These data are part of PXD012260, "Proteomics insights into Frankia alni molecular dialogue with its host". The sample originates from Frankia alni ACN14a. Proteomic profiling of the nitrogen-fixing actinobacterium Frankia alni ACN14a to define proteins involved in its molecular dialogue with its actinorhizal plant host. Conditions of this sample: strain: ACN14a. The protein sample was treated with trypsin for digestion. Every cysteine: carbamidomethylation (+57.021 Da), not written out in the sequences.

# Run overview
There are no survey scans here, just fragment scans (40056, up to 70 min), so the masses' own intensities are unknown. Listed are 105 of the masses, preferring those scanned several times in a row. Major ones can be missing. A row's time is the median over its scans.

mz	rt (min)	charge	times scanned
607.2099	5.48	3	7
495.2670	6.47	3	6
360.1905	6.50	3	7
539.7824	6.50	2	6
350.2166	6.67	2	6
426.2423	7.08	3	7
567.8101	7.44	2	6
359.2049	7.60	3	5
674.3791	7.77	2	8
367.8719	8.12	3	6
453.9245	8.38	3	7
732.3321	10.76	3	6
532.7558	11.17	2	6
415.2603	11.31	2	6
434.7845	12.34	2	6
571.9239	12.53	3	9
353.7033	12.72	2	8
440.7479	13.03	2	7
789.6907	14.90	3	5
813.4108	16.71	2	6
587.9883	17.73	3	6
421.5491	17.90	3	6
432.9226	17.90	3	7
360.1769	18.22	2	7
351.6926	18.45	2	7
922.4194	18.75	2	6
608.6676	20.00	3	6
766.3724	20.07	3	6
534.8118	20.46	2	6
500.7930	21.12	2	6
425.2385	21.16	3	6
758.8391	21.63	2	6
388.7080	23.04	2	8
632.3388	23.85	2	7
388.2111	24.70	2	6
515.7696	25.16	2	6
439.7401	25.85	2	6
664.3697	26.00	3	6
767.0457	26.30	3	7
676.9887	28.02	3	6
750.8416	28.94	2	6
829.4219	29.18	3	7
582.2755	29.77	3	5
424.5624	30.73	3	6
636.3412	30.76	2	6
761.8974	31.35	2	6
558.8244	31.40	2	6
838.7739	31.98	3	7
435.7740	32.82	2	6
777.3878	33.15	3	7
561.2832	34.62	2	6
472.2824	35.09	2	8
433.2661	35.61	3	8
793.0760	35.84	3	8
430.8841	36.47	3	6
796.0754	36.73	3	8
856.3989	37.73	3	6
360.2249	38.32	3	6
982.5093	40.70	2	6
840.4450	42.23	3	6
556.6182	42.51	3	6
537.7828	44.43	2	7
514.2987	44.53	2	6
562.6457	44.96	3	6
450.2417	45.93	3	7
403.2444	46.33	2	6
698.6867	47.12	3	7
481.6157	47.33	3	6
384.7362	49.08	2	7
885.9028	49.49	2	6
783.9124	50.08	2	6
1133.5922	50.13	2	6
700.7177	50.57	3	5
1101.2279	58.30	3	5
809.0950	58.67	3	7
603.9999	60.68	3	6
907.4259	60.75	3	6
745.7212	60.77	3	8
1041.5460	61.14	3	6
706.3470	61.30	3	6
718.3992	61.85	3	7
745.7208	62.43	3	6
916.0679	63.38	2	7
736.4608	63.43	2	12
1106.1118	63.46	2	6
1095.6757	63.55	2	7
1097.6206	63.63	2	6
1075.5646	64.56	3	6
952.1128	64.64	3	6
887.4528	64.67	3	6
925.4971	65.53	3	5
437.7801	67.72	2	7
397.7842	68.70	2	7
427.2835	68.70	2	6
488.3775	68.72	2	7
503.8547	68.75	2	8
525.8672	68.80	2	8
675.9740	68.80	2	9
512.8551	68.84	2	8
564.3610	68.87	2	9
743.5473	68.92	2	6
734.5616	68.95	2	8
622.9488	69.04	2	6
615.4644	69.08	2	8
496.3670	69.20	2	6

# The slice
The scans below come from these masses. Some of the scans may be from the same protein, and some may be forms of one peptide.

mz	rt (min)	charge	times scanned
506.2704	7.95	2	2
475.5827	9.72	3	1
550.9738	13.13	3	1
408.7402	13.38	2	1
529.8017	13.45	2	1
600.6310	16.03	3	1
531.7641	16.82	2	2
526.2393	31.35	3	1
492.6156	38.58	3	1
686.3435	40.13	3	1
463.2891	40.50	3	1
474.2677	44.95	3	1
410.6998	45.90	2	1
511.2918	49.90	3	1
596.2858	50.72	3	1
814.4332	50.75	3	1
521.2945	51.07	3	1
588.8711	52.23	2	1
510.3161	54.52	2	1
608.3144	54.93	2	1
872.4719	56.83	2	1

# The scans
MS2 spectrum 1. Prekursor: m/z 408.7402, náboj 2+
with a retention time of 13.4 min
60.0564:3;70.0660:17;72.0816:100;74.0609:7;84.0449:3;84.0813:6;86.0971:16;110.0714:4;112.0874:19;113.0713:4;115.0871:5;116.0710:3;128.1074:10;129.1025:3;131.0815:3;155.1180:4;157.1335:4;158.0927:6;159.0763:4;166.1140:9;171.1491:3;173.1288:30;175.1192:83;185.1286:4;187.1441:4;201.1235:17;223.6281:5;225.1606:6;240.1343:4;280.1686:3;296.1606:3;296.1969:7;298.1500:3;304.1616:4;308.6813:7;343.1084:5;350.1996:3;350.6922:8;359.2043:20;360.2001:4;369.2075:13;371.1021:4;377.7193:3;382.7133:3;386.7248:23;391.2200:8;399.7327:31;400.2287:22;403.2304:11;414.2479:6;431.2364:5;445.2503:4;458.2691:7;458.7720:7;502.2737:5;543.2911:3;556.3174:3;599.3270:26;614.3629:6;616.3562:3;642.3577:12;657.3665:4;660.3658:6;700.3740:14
Shortlist:
1. VTRGEVR (prob. 0.40)
Annotation: 72.0816 imm V; 175.1192 y1; 399.7327 parent-H2O²⁺; 173.1288 a2; 599.3270 y5-NH3; 400.2287 parent-NH3²⁺; 359.2043 y6²⁺; 112.0874 imm R-NH3; 201.1235 b2; 700.3740 y6-NH3; 642.3577 b6; 403.2304 y3; 350.6922 y6-NH3²⁺; 74.0609 imm T; 308.6813 y5²⁺; 414.2479 b4; 158.0927 y1-NH3; 614.3629 a6; 84.0449 imm E-H2O; 350.1996 y6-H2O²⁺; 616.3562 y5; 543.2911 b5

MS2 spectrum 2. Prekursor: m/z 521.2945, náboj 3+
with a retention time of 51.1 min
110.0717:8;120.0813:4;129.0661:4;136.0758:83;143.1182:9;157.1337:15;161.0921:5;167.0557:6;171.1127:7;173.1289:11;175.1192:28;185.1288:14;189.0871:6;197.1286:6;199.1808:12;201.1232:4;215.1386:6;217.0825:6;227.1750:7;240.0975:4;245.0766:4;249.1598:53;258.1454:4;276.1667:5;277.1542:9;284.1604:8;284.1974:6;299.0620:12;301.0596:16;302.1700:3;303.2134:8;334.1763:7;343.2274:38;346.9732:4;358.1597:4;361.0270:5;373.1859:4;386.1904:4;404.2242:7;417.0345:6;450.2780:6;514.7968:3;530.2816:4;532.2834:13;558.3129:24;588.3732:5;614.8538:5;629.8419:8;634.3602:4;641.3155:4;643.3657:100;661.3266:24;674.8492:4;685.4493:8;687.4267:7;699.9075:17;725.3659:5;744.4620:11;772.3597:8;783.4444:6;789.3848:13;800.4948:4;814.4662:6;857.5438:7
Shortlist:
1. YLGLSEVDGALLRR (prob. 0.99)
Annotation: 643.3657 y12²⁺; 136.0758 imm Y; 249.1598 a2; 343.2274 y6²⁺; 175.1192 y1; 558.3129 y10²⁺; 699.9075 y13²⁺; 157.1337 internal AL-CO; 185.1288 internal AL; 199.1808 internal LL-CO; 173.1289 internal LS-CO; 277.1542 b2; 143.1182 internal LG-CO; 685.4493 y6; 171.1127 internal LG; 334.1763 b3; 227.1750 internal LL; 783.4444 y7-NH3; 217.0825 internal SE; 450.2780 y8²⁺; 284.1974 internal LGL; 614.8538 y11²⁺; 634.3602 y12-H2O²⁺; 201.1232 internal LS; 129.0661 internal GA; 258.1454 internal GLS; 514.7968 y9²⁺
Looks chimeric with: TSLLDELQEQQTR (3+), giving 189.0871 b2; 276.1667 y2; 302.1700 b3; 404.2242 y3; 530.2816 b5; 532.2834 y4; 661.3266 y5; 789.3848 y6

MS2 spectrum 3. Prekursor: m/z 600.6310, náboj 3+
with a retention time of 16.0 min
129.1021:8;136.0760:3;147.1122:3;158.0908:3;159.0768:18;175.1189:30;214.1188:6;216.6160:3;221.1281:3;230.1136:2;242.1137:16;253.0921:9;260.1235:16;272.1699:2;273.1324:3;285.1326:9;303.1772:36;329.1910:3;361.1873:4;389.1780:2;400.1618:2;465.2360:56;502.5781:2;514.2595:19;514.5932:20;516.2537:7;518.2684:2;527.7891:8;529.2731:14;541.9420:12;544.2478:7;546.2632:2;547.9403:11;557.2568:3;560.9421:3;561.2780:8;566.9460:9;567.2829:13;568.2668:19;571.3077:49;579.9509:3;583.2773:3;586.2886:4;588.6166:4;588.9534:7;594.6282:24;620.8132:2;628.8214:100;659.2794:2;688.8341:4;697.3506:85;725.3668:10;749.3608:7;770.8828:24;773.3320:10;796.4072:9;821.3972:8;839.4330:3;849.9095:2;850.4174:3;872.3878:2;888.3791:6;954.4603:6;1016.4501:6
Shortlist:
1. TGTFHDSAAVAGRPEQR (prob. 0.99)
Annotation: 628.8214 y12²⁺; 697.3506 y13²⁺; 571.3077 y11²⁺; 303.1772 y2; 175.1189 y1; 770.8828 y14²⁺; 594.6282 parent-H2O³⁺; 514.5932 y14³⁺+i; 514.2595 y14³⁺; 159.0768 b2; 260.1235 b3; 242.1137 b3-H2O; 529.2731 y4; 567.2829 y16³⁺+i; 547.9403 y15³⁺; 725.3668 y6-NH3; 566.9460 y16³⁺; 285.1326 internal FH; 796.4072 y7-NH3; 253.0921 internal HD; 821.3972 y15²⁺; 527.7891 y10²⁺; 544.2478 b5; 516.2537 a5; 749.3608 b15²⁺; 888.3791 b9; 688.8341 y13-NH3²⁺; 850.4174 y16²⁺+i; 216.6160 y3²⁺; 158.0908 y1-NH3; 389.1780 b4-H2O; 659.2794 b6; 849.9095 y16²⁺; 400.1618 internal FHD; 230.1136 internal SAA

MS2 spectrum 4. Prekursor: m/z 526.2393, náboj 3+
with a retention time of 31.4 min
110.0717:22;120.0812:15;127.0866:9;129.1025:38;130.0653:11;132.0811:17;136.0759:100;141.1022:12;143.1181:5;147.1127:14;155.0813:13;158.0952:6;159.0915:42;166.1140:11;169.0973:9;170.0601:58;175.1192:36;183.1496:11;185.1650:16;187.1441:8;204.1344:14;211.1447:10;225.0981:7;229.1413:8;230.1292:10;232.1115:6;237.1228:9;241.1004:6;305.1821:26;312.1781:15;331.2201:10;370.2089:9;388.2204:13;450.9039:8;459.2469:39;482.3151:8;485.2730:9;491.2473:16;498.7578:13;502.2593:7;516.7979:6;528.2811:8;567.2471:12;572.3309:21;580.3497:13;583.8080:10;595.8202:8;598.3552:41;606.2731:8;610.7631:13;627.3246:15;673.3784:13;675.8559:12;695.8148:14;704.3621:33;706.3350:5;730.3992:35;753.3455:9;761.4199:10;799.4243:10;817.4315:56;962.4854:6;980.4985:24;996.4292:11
Shortlist:
1. WAVSHDQFDADTGK (prob. 0.99)
Annotation: 159.0915 imm W; 129.1025 y1-H2O; 305.1821 y3; 110.0717 imm H; 491.2473 y5; 120.0812 imm F; 204.1344 y2; 695.8148 y13²⁺; 147.1127 y1; 610.7631 y11²⁺; 567.2471 y10²⁺; 996.4292 y9; 230.1292 a2; 753.3455 y7; 237.1228 y5-H2O²⁺; 606.2731 y6
Looks chimeric with: KTGTPLYSGTIFHR (3+), giving 175.1192 y1; 312.1781 y2; 388.2204 b4; 459.2469 y3; 485.2730 b5; 572.3309 y4; 598.3552 b6; 673.3784 y5; 730.3992 y6; 761.4199 b7; 817.4315 y7; 980.4985 y8

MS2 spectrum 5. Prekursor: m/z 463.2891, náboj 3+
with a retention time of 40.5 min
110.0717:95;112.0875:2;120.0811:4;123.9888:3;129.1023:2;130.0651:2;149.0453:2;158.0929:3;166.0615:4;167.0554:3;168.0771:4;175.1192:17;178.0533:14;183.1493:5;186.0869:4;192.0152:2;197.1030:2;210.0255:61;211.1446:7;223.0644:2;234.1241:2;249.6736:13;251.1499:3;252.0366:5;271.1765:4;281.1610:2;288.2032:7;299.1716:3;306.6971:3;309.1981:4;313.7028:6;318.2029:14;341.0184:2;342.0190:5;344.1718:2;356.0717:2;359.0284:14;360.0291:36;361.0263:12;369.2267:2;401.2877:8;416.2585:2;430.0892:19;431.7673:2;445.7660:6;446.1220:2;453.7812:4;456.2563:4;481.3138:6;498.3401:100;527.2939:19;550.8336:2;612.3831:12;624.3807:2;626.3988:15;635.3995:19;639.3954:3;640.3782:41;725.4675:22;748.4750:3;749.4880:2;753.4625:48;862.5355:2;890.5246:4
Shortlist:
1. GRLEAIIHPLIR (prob. 0.99)
Annotation: 498.3401 y4; 110.0717 imm H; 753.4625 b7; 640.3782 b6; 725.4675 a7; 527.2939 b5; 635.3995 y5; 175.1192 y1; 318.2029 y5²⁺; 249.6736 y4²⁺; 612.3831 a6; 401.2877 y3; 211.1446 internal PL; 288.2032 y2; 445.7660 b8²⁺; 481.3138 y4-NH3; 183.1493 internal PL-CO; 271.1765 y2-NH3; 890.5246 b8; 456.2563 b4; 251.1499 internal IH; 158.0929 y1-NH3; 112.0875 imm R-NH3; 197.1030 b2-NH3; 550.8336 b10²⁺

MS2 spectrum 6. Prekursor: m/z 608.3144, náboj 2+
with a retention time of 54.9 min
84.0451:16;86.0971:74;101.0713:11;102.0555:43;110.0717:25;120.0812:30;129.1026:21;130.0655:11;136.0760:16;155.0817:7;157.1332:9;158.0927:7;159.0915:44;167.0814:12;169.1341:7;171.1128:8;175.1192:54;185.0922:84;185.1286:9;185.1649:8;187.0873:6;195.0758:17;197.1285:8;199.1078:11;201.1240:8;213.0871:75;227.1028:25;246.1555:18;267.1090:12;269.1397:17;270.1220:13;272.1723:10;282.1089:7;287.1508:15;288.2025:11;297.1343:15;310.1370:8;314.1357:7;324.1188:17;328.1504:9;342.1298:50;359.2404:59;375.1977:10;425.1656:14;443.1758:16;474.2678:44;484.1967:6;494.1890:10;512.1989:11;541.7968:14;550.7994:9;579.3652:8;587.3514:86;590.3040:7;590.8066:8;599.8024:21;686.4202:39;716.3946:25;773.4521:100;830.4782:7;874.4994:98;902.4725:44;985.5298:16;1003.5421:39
Shortlist:
1. DPETSVLDALR (prob. 0.99)
Annotation: 773.4521 y7; 874.4994 y8; 587.3514 y5; 185.0922 a2; 213.0871 b2; 86.0971 imm L/I; 359.2404 y3; 175.1192 y1; 342.1298 b3; 474.2678 y4; 102.0555 imm E; 1003.5421 y9; 686.4202 y6; 227.1028 internal PE; 599.8024 parent-NH3²⁺; 324.1188 b3-H2O; 195.0758 b2-H2O; 84.0451 imm E-H2O; 985.5298 y9-H2O; 443.1758 b4; 541.7968 y10-H2O²⁺; 425.1656 b4-H2O; 199.1078 internal PE-CO; 288.2025 y2; 512.1989 b5-H2O; 328.1504 internal PET; 550.7994 y10²⁺; 157.1332 internal AL-CO; 185.1286 internal AL; 158.0927 y1-NH3; 314.1357 a3

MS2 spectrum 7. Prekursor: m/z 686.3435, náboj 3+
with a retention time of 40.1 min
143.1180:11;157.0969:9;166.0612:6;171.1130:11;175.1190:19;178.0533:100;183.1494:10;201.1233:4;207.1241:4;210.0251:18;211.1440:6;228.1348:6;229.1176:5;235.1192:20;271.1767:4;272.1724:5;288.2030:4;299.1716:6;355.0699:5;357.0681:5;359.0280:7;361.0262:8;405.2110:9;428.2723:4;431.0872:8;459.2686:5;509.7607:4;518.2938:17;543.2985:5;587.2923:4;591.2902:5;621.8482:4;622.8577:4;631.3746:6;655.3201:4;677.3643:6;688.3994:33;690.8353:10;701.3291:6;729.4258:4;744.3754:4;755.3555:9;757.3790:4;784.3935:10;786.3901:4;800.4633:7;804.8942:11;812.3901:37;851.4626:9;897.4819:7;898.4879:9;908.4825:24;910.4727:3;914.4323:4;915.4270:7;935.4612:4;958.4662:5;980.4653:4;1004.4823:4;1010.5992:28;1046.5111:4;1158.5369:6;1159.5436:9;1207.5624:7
Shortlist: unknown
A peptide near this m/z would explain some peaks: VGAAVVHDADSQGYGILTER (3+), giving 157.0969 b2; 175.1190 y1; 228.1348 b3; 299.1716 b4; 405.2110 y3; 518.2938 y4; 631.3746 y5; 688.3994 y6; 851.4626 y7; 908.4825 y8; 935.4612 b10; 1207.5624 b13

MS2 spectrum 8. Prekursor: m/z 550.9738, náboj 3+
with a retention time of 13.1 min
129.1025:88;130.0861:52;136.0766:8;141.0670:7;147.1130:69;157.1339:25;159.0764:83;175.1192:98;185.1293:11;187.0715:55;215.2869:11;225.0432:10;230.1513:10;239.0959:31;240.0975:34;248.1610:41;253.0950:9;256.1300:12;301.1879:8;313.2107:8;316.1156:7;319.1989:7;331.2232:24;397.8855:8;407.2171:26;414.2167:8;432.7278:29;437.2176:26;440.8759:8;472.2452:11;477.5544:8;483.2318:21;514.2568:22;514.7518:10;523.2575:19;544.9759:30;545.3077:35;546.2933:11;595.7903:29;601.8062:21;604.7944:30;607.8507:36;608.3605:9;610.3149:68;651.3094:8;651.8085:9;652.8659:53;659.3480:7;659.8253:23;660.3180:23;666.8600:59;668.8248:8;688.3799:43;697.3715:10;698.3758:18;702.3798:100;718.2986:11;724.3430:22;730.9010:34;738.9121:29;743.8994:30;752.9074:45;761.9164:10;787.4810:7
Shortlist:
1. AIHDRRDQVQLATK (prob. 0.99)
Annotation: 702.3798 b12²⁺; 129.1025 y1-H2O; 147.1130 y1; 610.3149 b10²⁺; 666.8600 b11²⁺; 130.0861 y1-NH3; 752.9074 b13²⁺; 248.1610 y2; 607.8507 y10²⁺; 545.3077 parent-NH3³⁺; 544.9759 parent-H2O³⁺; 743.8994 b13-H2O²⁺; 432.7278 b7²⁺; 437.2176 b4; 157.1339 a2; 601.8062 b10-NH3²⁺; 185.1293 b2; 546.2933 b9²⁺; 230.1513 y2-H2O; 253.0950 internal HD; 301.1879 y3-H2O; 313.2107 internal RR; 787.4810 y7; 319.1989 y3

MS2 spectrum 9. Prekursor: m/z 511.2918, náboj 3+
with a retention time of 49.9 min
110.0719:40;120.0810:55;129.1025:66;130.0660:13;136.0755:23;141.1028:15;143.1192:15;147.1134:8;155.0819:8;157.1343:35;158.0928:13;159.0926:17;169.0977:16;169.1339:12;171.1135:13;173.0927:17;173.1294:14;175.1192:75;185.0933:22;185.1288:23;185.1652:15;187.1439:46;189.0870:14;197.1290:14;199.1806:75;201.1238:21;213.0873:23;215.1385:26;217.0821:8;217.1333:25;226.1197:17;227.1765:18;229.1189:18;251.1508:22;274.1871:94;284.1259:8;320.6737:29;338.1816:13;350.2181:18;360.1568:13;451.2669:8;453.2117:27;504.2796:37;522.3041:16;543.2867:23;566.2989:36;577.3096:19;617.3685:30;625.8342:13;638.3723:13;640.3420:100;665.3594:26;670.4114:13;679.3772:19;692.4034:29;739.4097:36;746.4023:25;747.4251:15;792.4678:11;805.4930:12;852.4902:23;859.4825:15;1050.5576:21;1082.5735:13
Shortlist:
1. IIDVTHLVPPGDVR isolated at M+1 (prob. 0.99)
Annotation: 640.3420 y6; 274.1871 y2; 175.1192 y1; 199.1806 a2; 110.0719 imm H; 739.4097 y7; 320.6737 y6²⁺; 453.2117 internal DVTH; 852.4902 y8; 543.2867 y5; 679.3772 b6; 227.1765 b2; 350.2181 internal HLV; 158.0928 y1-NH3; 338.1816 internal VTH; 792.4678 b7; 451.2669 internal VTHL

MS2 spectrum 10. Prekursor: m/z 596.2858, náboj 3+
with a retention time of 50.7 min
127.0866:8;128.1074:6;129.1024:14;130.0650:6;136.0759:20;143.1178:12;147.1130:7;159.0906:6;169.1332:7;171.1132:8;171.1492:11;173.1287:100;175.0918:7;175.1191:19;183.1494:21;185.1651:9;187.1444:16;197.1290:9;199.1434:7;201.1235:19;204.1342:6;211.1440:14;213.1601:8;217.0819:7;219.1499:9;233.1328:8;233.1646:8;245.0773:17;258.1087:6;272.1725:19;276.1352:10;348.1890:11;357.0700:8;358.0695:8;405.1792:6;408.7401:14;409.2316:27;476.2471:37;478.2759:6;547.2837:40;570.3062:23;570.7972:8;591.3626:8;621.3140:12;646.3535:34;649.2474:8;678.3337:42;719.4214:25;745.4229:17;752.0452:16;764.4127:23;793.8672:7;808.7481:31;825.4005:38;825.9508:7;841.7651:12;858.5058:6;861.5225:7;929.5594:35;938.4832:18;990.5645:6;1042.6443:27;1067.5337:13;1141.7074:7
Shortlist:
1. TVDEFQELFGPDHPR (prob. 0.99)
Annotation: 173.1287 a2; 678.3337 y6; 825.4005 y7; 409.2316 y3; 272.1725 y2; 175.1191 y1; 201.1235 b2; 938.4832 y8; 1067.5337 y9; 621.3140 y5; 793.8672 y13²⁺; 405.1792 internal EFQ

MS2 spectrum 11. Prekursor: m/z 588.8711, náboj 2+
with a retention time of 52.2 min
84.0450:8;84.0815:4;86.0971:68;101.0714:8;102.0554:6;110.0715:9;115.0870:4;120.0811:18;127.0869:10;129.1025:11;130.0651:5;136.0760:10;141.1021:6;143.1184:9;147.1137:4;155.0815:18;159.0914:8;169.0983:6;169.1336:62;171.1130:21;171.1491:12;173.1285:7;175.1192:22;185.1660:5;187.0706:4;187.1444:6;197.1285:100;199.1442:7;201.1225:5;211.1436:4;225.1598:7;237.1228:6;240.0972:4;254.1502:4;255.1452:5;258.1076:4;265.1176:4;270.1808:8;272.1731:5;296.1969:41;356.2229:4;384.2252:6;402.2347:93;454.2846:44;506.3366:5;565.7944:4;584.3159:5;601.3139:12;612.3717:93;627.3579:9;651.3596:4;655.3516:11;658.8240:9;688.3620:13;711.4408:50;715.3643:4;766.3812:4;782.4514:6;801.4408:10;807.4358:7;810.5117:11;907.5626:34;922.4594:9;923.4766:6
Shortlist:
1. LGVPVVPIPGTK (prob. 0.99)
Annotation: 197.1285 internal VP; 402.2347 y4; 612.3717 y6; 86.0971 imm L/I; 169.1336 internal VP-CO; 711.4408 y7; 454.2846 y9²⁺; 296.1969 internal VPV; 907.5626 y9; 171.1130 b2; 155.0815 internal PG; 171.1491 internal VV-CO; 129.1025 y1-H2O; 810.5117 y8; 127.0869 internal PG-CO; 143.1184 a2; 270.1808 b3; 199.1442 internal VV; 384.2252 y4-H2O; 506.3366 internal PVVPI; 254.1502 internal GVP; 84.0815 imm K-NH3; 356.2229 y7²⁺; 147.1137 y1; 211.1436 internal PI

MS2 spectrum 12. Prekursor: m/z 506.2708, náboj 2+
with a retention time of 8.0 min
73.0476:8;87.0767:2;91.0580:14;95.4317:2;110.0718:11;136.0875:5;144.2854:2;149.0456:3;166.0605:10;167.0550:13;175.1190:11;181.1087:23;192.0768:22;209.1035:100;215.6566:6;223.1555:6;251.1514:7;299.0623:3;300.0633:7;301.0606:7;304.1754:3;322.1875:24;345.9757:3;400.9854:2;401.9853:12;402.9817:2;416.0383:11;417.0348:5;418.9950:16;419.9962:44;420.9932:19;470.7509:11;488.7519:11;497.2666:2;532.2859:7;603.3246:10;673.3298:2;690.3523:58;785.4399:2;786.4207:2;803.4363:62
Shortlist:
1. AHLSAAQSAR (prob. 0.99)
Annotation: 209.1035 b2; 803.4363 y8; 690.3523 y7; 322.1875 b3; 181.1087 a2; 175.1190 y1; 470.7509 y9²⁺; 110.0718 imm H; 603.3246 y6; 532.2859 y5; 251.1514 internal HL; 223.1555 internal HL-CO; 304.1754 b3-H2O; 673.3298 y7-NH3; 497.2666 parent-H2O²⁺

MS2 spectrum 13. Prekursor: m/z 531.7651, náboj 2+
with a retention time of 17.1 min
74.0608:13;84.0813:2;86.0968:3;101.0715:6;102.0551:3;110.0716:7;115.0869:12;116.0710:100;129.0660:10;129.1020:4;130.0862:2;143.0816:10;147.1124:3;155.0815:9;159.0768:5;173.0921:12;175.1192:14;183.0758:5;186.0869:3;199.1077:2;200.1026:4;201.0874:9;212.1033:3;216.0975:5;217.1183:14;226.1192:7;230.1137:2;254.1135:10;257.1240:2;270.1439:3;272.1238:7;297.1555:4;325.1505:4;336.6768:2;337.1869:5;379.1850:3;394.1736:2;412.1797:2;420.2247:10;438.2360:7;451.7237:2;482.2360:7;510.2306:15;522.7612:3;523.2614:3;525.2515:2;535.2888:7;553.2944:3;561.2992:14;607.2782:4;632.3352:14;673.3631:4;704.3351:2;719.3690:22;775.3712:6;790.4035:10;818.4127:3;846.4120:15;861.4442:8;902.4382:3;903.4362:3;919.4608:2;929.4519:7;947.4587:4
Shortlist:
1. AATEHPPAATP (prob. 0.99)
Annotation: 116.0710 y1; 510.2306 b5; 846.4120 b9; 217.1183 y2; 74.0608 imm T; 173.0921 internal AT; 115.0869 a2; 143.0816 b2; 155.0815 internal AT-H2O; 929.4519 b10-H2O; 535.2888 y6-H2O; 226.1192 b3-H2O; 482.2360 a5; 110.0716 imm H; 438.2360 y5-H2O; 775.3712 b8; 337.1869 internal PPAA; 947.4587 b10; 607.2782 b6; 102.0551 imm E; 523.2614 parent-H2O²⁺+i; 270.1439 y3-H2O; 522.7612 parent-H2O²⁺; 818.4127 a9; 379.1850 b8-H2O²⁺; 553.2944 y6; 902.4382 y9-H2O; 704.3351 b7; 199.1077 y2-H2O; 919.4608 a10; 451.7237 y9-H2O²⁺; 336.6768 y7-H2O²⁺

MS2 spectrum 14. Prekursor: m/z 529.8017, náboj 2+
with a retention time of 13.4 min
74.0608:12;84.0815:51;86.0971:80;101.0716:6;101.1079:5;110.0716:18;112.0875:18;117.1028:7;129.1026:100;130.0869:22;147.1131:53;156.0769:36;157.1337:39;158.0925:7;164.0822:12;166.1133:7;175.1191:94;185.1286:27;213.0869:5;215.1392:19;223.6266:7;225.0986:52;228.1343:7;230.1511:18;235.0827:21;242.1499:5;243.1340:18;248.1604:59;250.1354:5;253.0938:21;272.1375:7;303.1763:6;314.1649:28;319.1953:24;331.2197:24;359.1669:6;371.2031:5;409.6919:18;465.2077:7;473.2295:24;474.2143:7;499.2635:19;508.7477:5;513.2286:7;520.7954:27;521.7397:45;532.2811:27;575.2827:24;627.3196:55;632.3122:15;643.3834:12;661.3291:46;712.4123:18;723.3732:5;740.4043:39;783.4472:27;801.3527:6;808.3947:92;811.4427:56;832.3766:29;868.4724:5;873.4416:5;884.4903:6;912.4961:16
Compared with scan 8, the neutral mass is about 592.31 Da lighter. Recurring here: scan 8's y1, y2 and y3. Shifted by that mass, divided by the ion's charge: scan 8's b9²⁺ to 250.1354 (b4²⁺ here), b10²⁺ to 314.1649 (b5²⁺ here).
Shortlist:
1. RDQVQLATK (prob. 0.99)
Annotation: 129.1026 y1-H2O; 86.0971 imm L/I; 248.1604 y2; 811.4427 b7; 627.3196 b5; 147.1131 y1; 84.0815 imm K-NH3; 740.4043 b6; 314.1649 b5²⁺; 783.4472 a7; 520.7954 parent-H2O²⁺; 319.1953 y3; 130.0869 y1-NH3; 499.2635 b4; 112.0875 imm R-NH3; 712.4123 a6; 230.1511 y2-H2O; 912.4961 b8; 74.0608 imm T; 272.1375 b2; 884.4903 y8-H2O; 101.0716 imm Q; 250.1354 b4²⁺; 101.1079 imm K; 723.3732 b6-NH3

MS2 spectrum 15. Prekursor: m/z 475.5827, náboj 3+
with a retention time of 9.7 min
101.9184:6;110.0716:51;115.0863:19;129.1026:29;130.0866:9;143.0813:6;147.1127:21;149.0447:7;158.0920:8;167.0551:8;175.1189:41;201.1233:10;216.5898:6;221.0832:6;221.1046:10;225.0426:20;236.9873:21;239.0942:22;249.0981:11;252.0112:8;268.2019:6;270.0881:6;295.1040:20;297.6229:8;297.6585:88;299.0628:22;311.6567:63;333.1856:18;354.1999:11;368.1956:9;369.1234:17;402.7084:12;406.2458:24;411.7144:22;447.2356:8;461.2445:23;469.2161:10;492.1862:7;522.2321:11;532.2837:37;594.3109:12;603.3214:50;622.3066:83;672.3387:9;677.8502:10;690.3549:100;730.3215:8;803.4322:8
Compared with scan 12, the neutral mass is about 413.20 Da heavier. The peaks in common include that scan's y1, y5, y6, y7 and y8. Moved by the same mass: that scan's b2 to 622.3066 (b6 here).
Shortlist:
1. AADRAHLSAAQSAR (prob. 0.99)
Annotation: 690.3549 y7; 622.3066 b6; 311.6567 b6²⁺; 110.0716 imm H; 603.3214 y6; 175.1189 y1; 532.2837 y5; 461.2445 y4; 411.7144 b8²⁺; 115.0863 a2; 333.1856 y3; 402.7084 b8-H2O²⁺; 594.3109 a6; 201.1233 internal LS; 368.1956 b7²⁺; 672.3387 y7-H2O; 803.4322 y8; 447.2356 b9²⁺; 158.0920 y1-NH3; 143.0813 b2

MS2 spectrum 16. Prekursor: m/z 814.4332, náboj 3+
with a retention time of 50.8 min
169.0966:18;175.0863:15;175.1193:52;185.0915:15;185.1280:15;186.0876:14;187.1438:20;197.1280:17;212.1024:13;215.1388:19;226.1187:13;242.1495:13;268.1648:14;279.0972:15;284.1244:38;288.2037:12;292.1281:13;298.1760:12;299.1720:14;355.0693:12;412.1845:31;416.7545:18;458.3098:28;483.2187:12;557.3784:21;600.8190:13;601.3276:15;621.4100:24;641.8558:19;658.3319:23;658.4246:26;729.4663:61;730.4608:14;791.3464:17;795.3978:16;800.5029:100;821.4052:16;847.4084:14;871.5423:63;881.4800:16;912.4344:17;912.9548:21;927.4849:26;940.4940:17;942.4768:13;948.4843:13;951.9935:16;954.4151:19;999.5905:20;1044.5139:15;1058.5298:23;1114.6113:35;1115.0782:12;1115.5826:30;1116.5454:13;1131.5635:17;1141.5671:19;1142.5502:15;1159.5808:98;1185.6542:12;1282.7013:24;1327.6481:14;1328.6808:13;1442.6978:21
Shortlist:
1. LTAAAVREDMTPADQAAATVGIIR (prob. 0.99)
Annotation: 800.5029 y8; 1159.5808 b11; 871.5423 y9; 729.4663 y7; 175.1193 y1; 284.1244 internal PAD; 1114.6113 y11; 412.1845 internal PADQ; 458.3098 y4; 658.4246 y6; 927.4849 b9; 1282.7013 y13; 1058.5298 b10; 557.3784 y5; 1442.6978 b14; 999.5905 y10; 187.1438 a2; 641.8558 y13²⁺; 1141.5671 b11-H2O; 215.1388 b2; 169.0966 internal PA; 197.1280 b2-H2O; 821.4052 b16²⁺; 1142.5502 b11-NH3; 1327.6481 b13; 268.1648 b3-H2O; 242.1495 internal AAV; 483.2187 internal PADQA; 1185.6542 y12; 288.2037 y2

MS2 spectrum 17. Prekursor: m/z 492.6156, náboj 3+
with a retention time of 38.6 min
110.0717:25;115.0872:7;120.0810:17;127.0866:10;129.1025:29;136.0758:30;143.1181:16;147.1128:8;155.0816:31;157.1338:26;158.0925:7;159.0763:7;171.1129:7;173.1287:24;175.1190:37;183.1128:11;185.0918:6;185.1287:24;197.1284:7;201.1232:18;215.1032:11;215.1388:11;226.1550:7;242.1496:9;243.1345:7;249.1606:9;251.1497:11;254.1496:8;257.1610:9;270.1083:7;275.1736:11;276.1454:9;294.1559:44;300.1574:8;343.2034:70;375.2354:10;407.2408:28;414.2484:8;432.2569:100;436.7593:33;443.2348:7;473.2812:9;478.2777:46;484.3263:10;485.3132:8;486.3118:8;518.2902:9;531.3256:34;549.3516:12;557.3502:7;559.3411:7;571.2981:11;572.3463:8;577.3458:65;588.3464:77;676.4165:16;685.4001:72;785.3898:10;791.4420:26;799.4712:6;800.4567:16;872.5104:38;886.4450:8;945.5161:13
Shortlist:
1. GVHLAVVDPGVGTVR (prob. 0.99)
Annotation: 432.2569 y4; 588.3464 y6; 685.4001 y7; 343.2034 y7²⁺; 577.3458 b6; 478.2777 b5; 294.1559 b3; 175.1190 y1; 531.3256 y5; 155.0816 internal PG; 129.1025 a2; 407.2408 b4; 791.4420 b8; 157.1338 internal LA-CO; 110.0717 imm H; 173.1287 internal TV-CO; 185.1287 internal LA; 201.1232 internal TV; 143.1181 internal AV-CO; 676.4165 b7; 945.5161 b10; 549.3516 a6; 215.1032 internal VD; 183.1128 internal TV-H2O; 251.1497 internal HL; 375.2354 y3; 127.0866 internal PG-CO; 257.1610 y2-NH3; 276.1454 b3-H2O; 414.2484 y4-H2O; 254.1496 internal PGV; 559.3411 b6-H2O; 270.1083 internal DPG; 171.1129 internal AV; 158.0925 y1-NH3; 159.0763 internal GT

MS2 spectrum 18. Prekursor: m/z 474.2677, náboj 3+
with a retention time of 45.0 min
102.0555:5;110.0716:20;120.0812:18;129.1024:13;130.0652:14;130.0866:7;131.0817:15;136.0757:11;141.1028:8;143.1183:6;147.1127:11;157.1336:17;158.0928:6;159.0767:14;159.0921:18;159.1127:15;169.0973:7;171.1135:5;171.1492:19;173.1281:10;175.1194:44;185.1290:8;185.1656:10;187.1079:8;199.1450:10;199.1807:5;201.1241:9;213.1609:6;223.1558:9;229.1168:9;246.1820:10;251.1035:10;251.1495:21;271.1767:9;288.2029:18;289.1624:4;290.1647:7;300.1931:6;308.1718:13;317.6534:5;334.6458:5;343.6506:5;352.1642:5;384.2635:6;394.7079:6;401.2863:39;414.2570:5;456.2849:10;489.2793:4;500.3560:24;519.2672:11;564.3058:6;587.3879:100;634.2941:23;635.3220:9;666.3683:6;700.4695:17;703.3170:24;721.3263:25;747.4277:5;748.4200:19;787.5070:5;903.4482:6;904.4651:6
Shortlist:
1. HLGPNDSLSVLIR (prob. 0.99)
Annotation: 587.3879 y5; 175.1194 y1; 401.2863 y3; 721.3263 b7; 703.3170 b7-H2O; 500.3560 y4; 634.2941 b6; 251.1495 b2; 110.0716 imm H; 288.2029 y2; 700.4695 y6; 159.1127 internal SV-CO; 308.1718 b3; 519.2672 b5; 173.1281 internal SL-CO; 185.1656 internal VL-CO; 201.1241 internal SL; 223.1558 a2; 271.1767 y2-NH3; 187.1079 internal SV; 290.1647 b3-H2O; 169.0973 internal SV-H2O; 213.1609 internal VL; 143.1183 internal LG-CO; 384.2635 y3-NH3; 300.1931 internal LSV; 158.0928 y1-NH3; 171.1135 internal LG; 352.1642 b7-H2O²⁺; 787.5070 y7; 317.6534 b6²⁺

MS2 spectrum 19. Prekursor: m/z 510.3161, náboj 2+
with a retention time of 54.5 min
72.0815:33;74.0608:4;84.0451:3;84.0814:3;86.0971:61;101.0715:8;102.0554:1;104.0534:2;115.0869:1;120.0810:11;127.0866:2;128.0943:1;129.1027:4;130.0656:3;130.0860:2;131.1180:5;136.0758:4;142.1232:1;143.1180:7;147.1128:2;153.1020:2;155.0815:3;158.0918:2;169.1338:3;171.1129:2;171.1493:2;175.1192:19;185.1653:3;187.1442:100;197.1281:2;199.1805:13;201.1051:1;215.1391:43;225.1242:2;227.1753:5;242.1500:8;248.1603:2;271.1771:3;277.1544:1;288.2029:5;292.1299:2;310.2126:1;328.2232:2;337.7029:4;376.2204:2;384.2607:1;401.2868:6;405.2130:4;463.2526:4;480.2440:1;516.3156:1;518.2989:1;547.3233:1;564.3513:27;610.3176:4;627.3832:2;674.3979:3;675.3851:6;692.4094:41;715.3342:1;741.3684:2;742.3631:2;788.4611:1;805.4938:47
Shortlist:
1. TLIQYLIR (prob. 0.99)
Annotation: 187.1442 a2; 86.0971 imm L/I; 805.4938 y6; 215.1391 b2; 692.4094 y5; 564.3513 y4; 175.1192 y1; 199.1805 internal LI-CO; 242.1500 internal IQ; 101.0715 imm Q; 401.2868 y3; 675.3851 y5-NH3; 227.1753 internal LI; 288.2029 y2; 136.0758 imm Y; 405.2130 internal IQY; 74.0608 a1; 271.1771 y2-NH3; 84.0451 imm Q-NH3; 197.1281 b2-H2O; 328.2232 b3; 292.1299 internal QY; 158.0918 y1-NH3; 547.3233 y4-NH3; 518.2989 internal LIQY; 384.2607 y3-NH3; 788.4611 y6-NH3; 277.1544 internal YL; 310.2126 b3-H2O

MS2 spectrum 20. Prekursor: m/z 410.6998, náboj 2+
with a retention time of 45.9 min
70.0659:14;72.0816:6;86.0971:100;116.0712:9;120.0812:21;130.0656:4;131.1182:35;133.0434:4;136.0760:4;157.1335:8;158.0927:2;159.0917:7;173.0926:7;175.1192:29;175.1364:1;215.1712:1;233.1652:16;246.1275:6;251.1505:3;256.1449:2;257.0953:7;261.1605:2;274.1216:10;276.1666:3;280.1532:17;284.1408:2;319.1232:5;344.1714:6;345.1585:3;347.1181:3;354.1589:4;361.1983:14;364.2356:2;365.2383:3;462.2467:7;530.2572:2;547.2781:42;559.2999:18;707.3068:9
Shortlist: unknown

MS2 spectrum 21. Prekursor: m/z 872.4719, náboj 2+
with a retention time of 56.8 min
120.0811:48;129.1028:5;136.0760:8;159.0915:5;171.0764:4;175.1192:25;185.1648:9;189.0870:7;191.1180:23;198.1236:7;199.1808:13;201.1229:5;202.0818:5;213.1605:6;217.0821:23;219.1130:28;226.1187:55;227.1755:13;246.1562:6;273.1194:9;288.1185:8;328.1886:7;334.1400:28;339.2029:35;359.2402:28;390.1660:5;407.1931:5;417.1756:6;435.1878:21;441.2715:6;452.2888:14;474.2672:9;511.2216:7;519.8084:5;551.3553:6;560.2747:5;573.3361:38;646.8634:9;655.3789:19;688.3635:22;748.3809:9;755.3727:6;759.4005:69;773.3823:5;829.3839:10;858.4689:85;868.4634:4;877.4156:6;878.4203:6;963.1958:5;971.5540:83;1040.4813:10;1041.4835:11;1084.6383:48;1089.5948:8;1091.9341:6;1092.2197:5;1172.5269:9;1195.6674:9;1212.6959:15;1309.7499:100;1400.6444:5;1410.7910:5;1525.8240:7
Shortlist:
1. FADTPQLLVADVDLAR (prob. 0.99)
Annotation: 1309.7499 y12; 858.4689 y8; 971.5540 y9; 759.4005 y7; 226.1187 internal PQ; 120.0811 imm F; 1084.6383 y10; 573.3361 y5; 339.2029 internal PQL; 334.1400 b3; 219.1130 b2; 359.2402 y3; 175.1192 y1; 191.1180 a2; 217.0821 internal DT; 688.3635 y6; 435.1878 b4; 655.3789 y12²⁺; 1212.6959 y11; 452.2888 internal PQLL; 199.1808 internal LL-CO; 227.1755 internal LL; 185.1648 internal LV-CO; 1195.6674 y11-NH3; 474.2672 y4; 646.8634 y12-NH3²⁺; 288.1185 internal ADT; 328.1886 internal VDL; 189.0870 internal DT-CO; 198.1236 internal PQ-CO; 1525.8240 y14; 755.3727 b7-H2O; 551.3553 internal PQLLV; 417.1756 b4-H2O; 213.1605 internal LV; 246.1562 y2; 407.1931 a4; 1410.7910 y13; 773.3823 b7; 868.4634 b8-H2O

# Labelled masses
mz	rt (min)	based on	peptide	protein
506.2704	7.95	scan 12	AHLSAAQSAR	nadE
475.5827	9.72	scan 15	AADRAHLSAAQSAR	nadE
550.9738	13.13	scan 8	AIHDRRDQVQLATK	Aldo/keto reductase (Q0RFC6)
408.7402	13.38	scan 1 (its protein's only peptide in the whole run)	VTRGEVR (only a guess)	dppC, if the peptide is right (rests on one peptide)
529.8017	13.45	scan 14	RDQVQLATK	Aldo/keto reductase (Q0RFC6)
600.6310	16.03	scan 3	TGTFHDSAAVAGRPEQR	nadE
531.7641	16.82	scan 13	AATEHPPAATP	coaE
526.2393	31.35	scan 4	WAVSHDQFDADTGK	nadE
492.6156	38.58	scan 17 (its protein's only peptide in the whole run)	GVHLAVVDPGVGTVR	SAM-dependent chlorinase/fluorinase (Q0RH82) (rests on one peptide)
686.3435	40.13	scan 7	unlabelled	-
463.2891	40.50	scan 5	GRLEAIIHPLIR	coaE
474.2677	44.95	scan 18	HLGPNDSLSVLIR	Uncharacterized protein (Q0RFV3)
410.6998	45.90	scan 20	unlabelled	-
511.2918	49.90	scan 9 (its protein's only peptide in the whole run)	IIDVTHLVPPGDVR isolated at M+1	SAM-dependent chlorinase/fluorinase (Q0RH82) (rests on one peptide)
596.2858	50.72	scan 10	TVDEFQELFGPDHPR	Uncharacterized protein (Q0RFV3)
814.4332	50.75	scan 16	LTAAAVREDMTPADQAAATVGIIR	Uncharacterized protein (Q0RFV3)
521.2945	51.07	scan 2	YLGLSEVDGALLRR	Aldo/keto reductase (Q0RFC6)
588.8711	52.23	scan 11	LGVPVVPIPGTK	Aldo/keto reductase (Q0RFC6)
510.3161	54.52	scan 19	TLIQYLIR	nadE
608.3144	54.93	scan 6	DPETSVLDALR	Aldo/keto reductase (Q0RFC6)
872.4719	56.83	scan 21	FADTPQLLVADVDLAR	nadE

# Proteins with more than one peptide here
- Scans 2, 6, 8, 11 and 14: 5 peptides of Aldo/keto reductase (FRAAL5180, Q0RFC6). These scans cover residues 66-79, 148-161, 181-191 and 270-281 of its 317 residues.
- Scans 3, 4, 12, 15, 19 and 21: 6 peptides of Glutamine-dependent NAD(+) synthetase (nadE, Q0RKR0). These scans cover residues 243-256, 296-311, 319-335 and 544-565 of its 713 residues.
- Scans 5 and 13: 2 peptides of Dephospho-CoA kinase (coaE, Q0RGY5). These scans cover residues 78-89 and 197-207 of its 207 residues.
- Scans 9 and 17: 2 peptides of SAM-dependent chlorinase/fluorinase (FRAAL4509, Q0RH82). These scans cover residues 33-46 and 62-76 of its 293 residues.
- Scans 10, 16 and 18: 3 peptides of Uncharacterized protein (FRAAL4996, Q0RFV3). These scans cover residues 486-509, 714-726 and 747-761 of its 905 residues.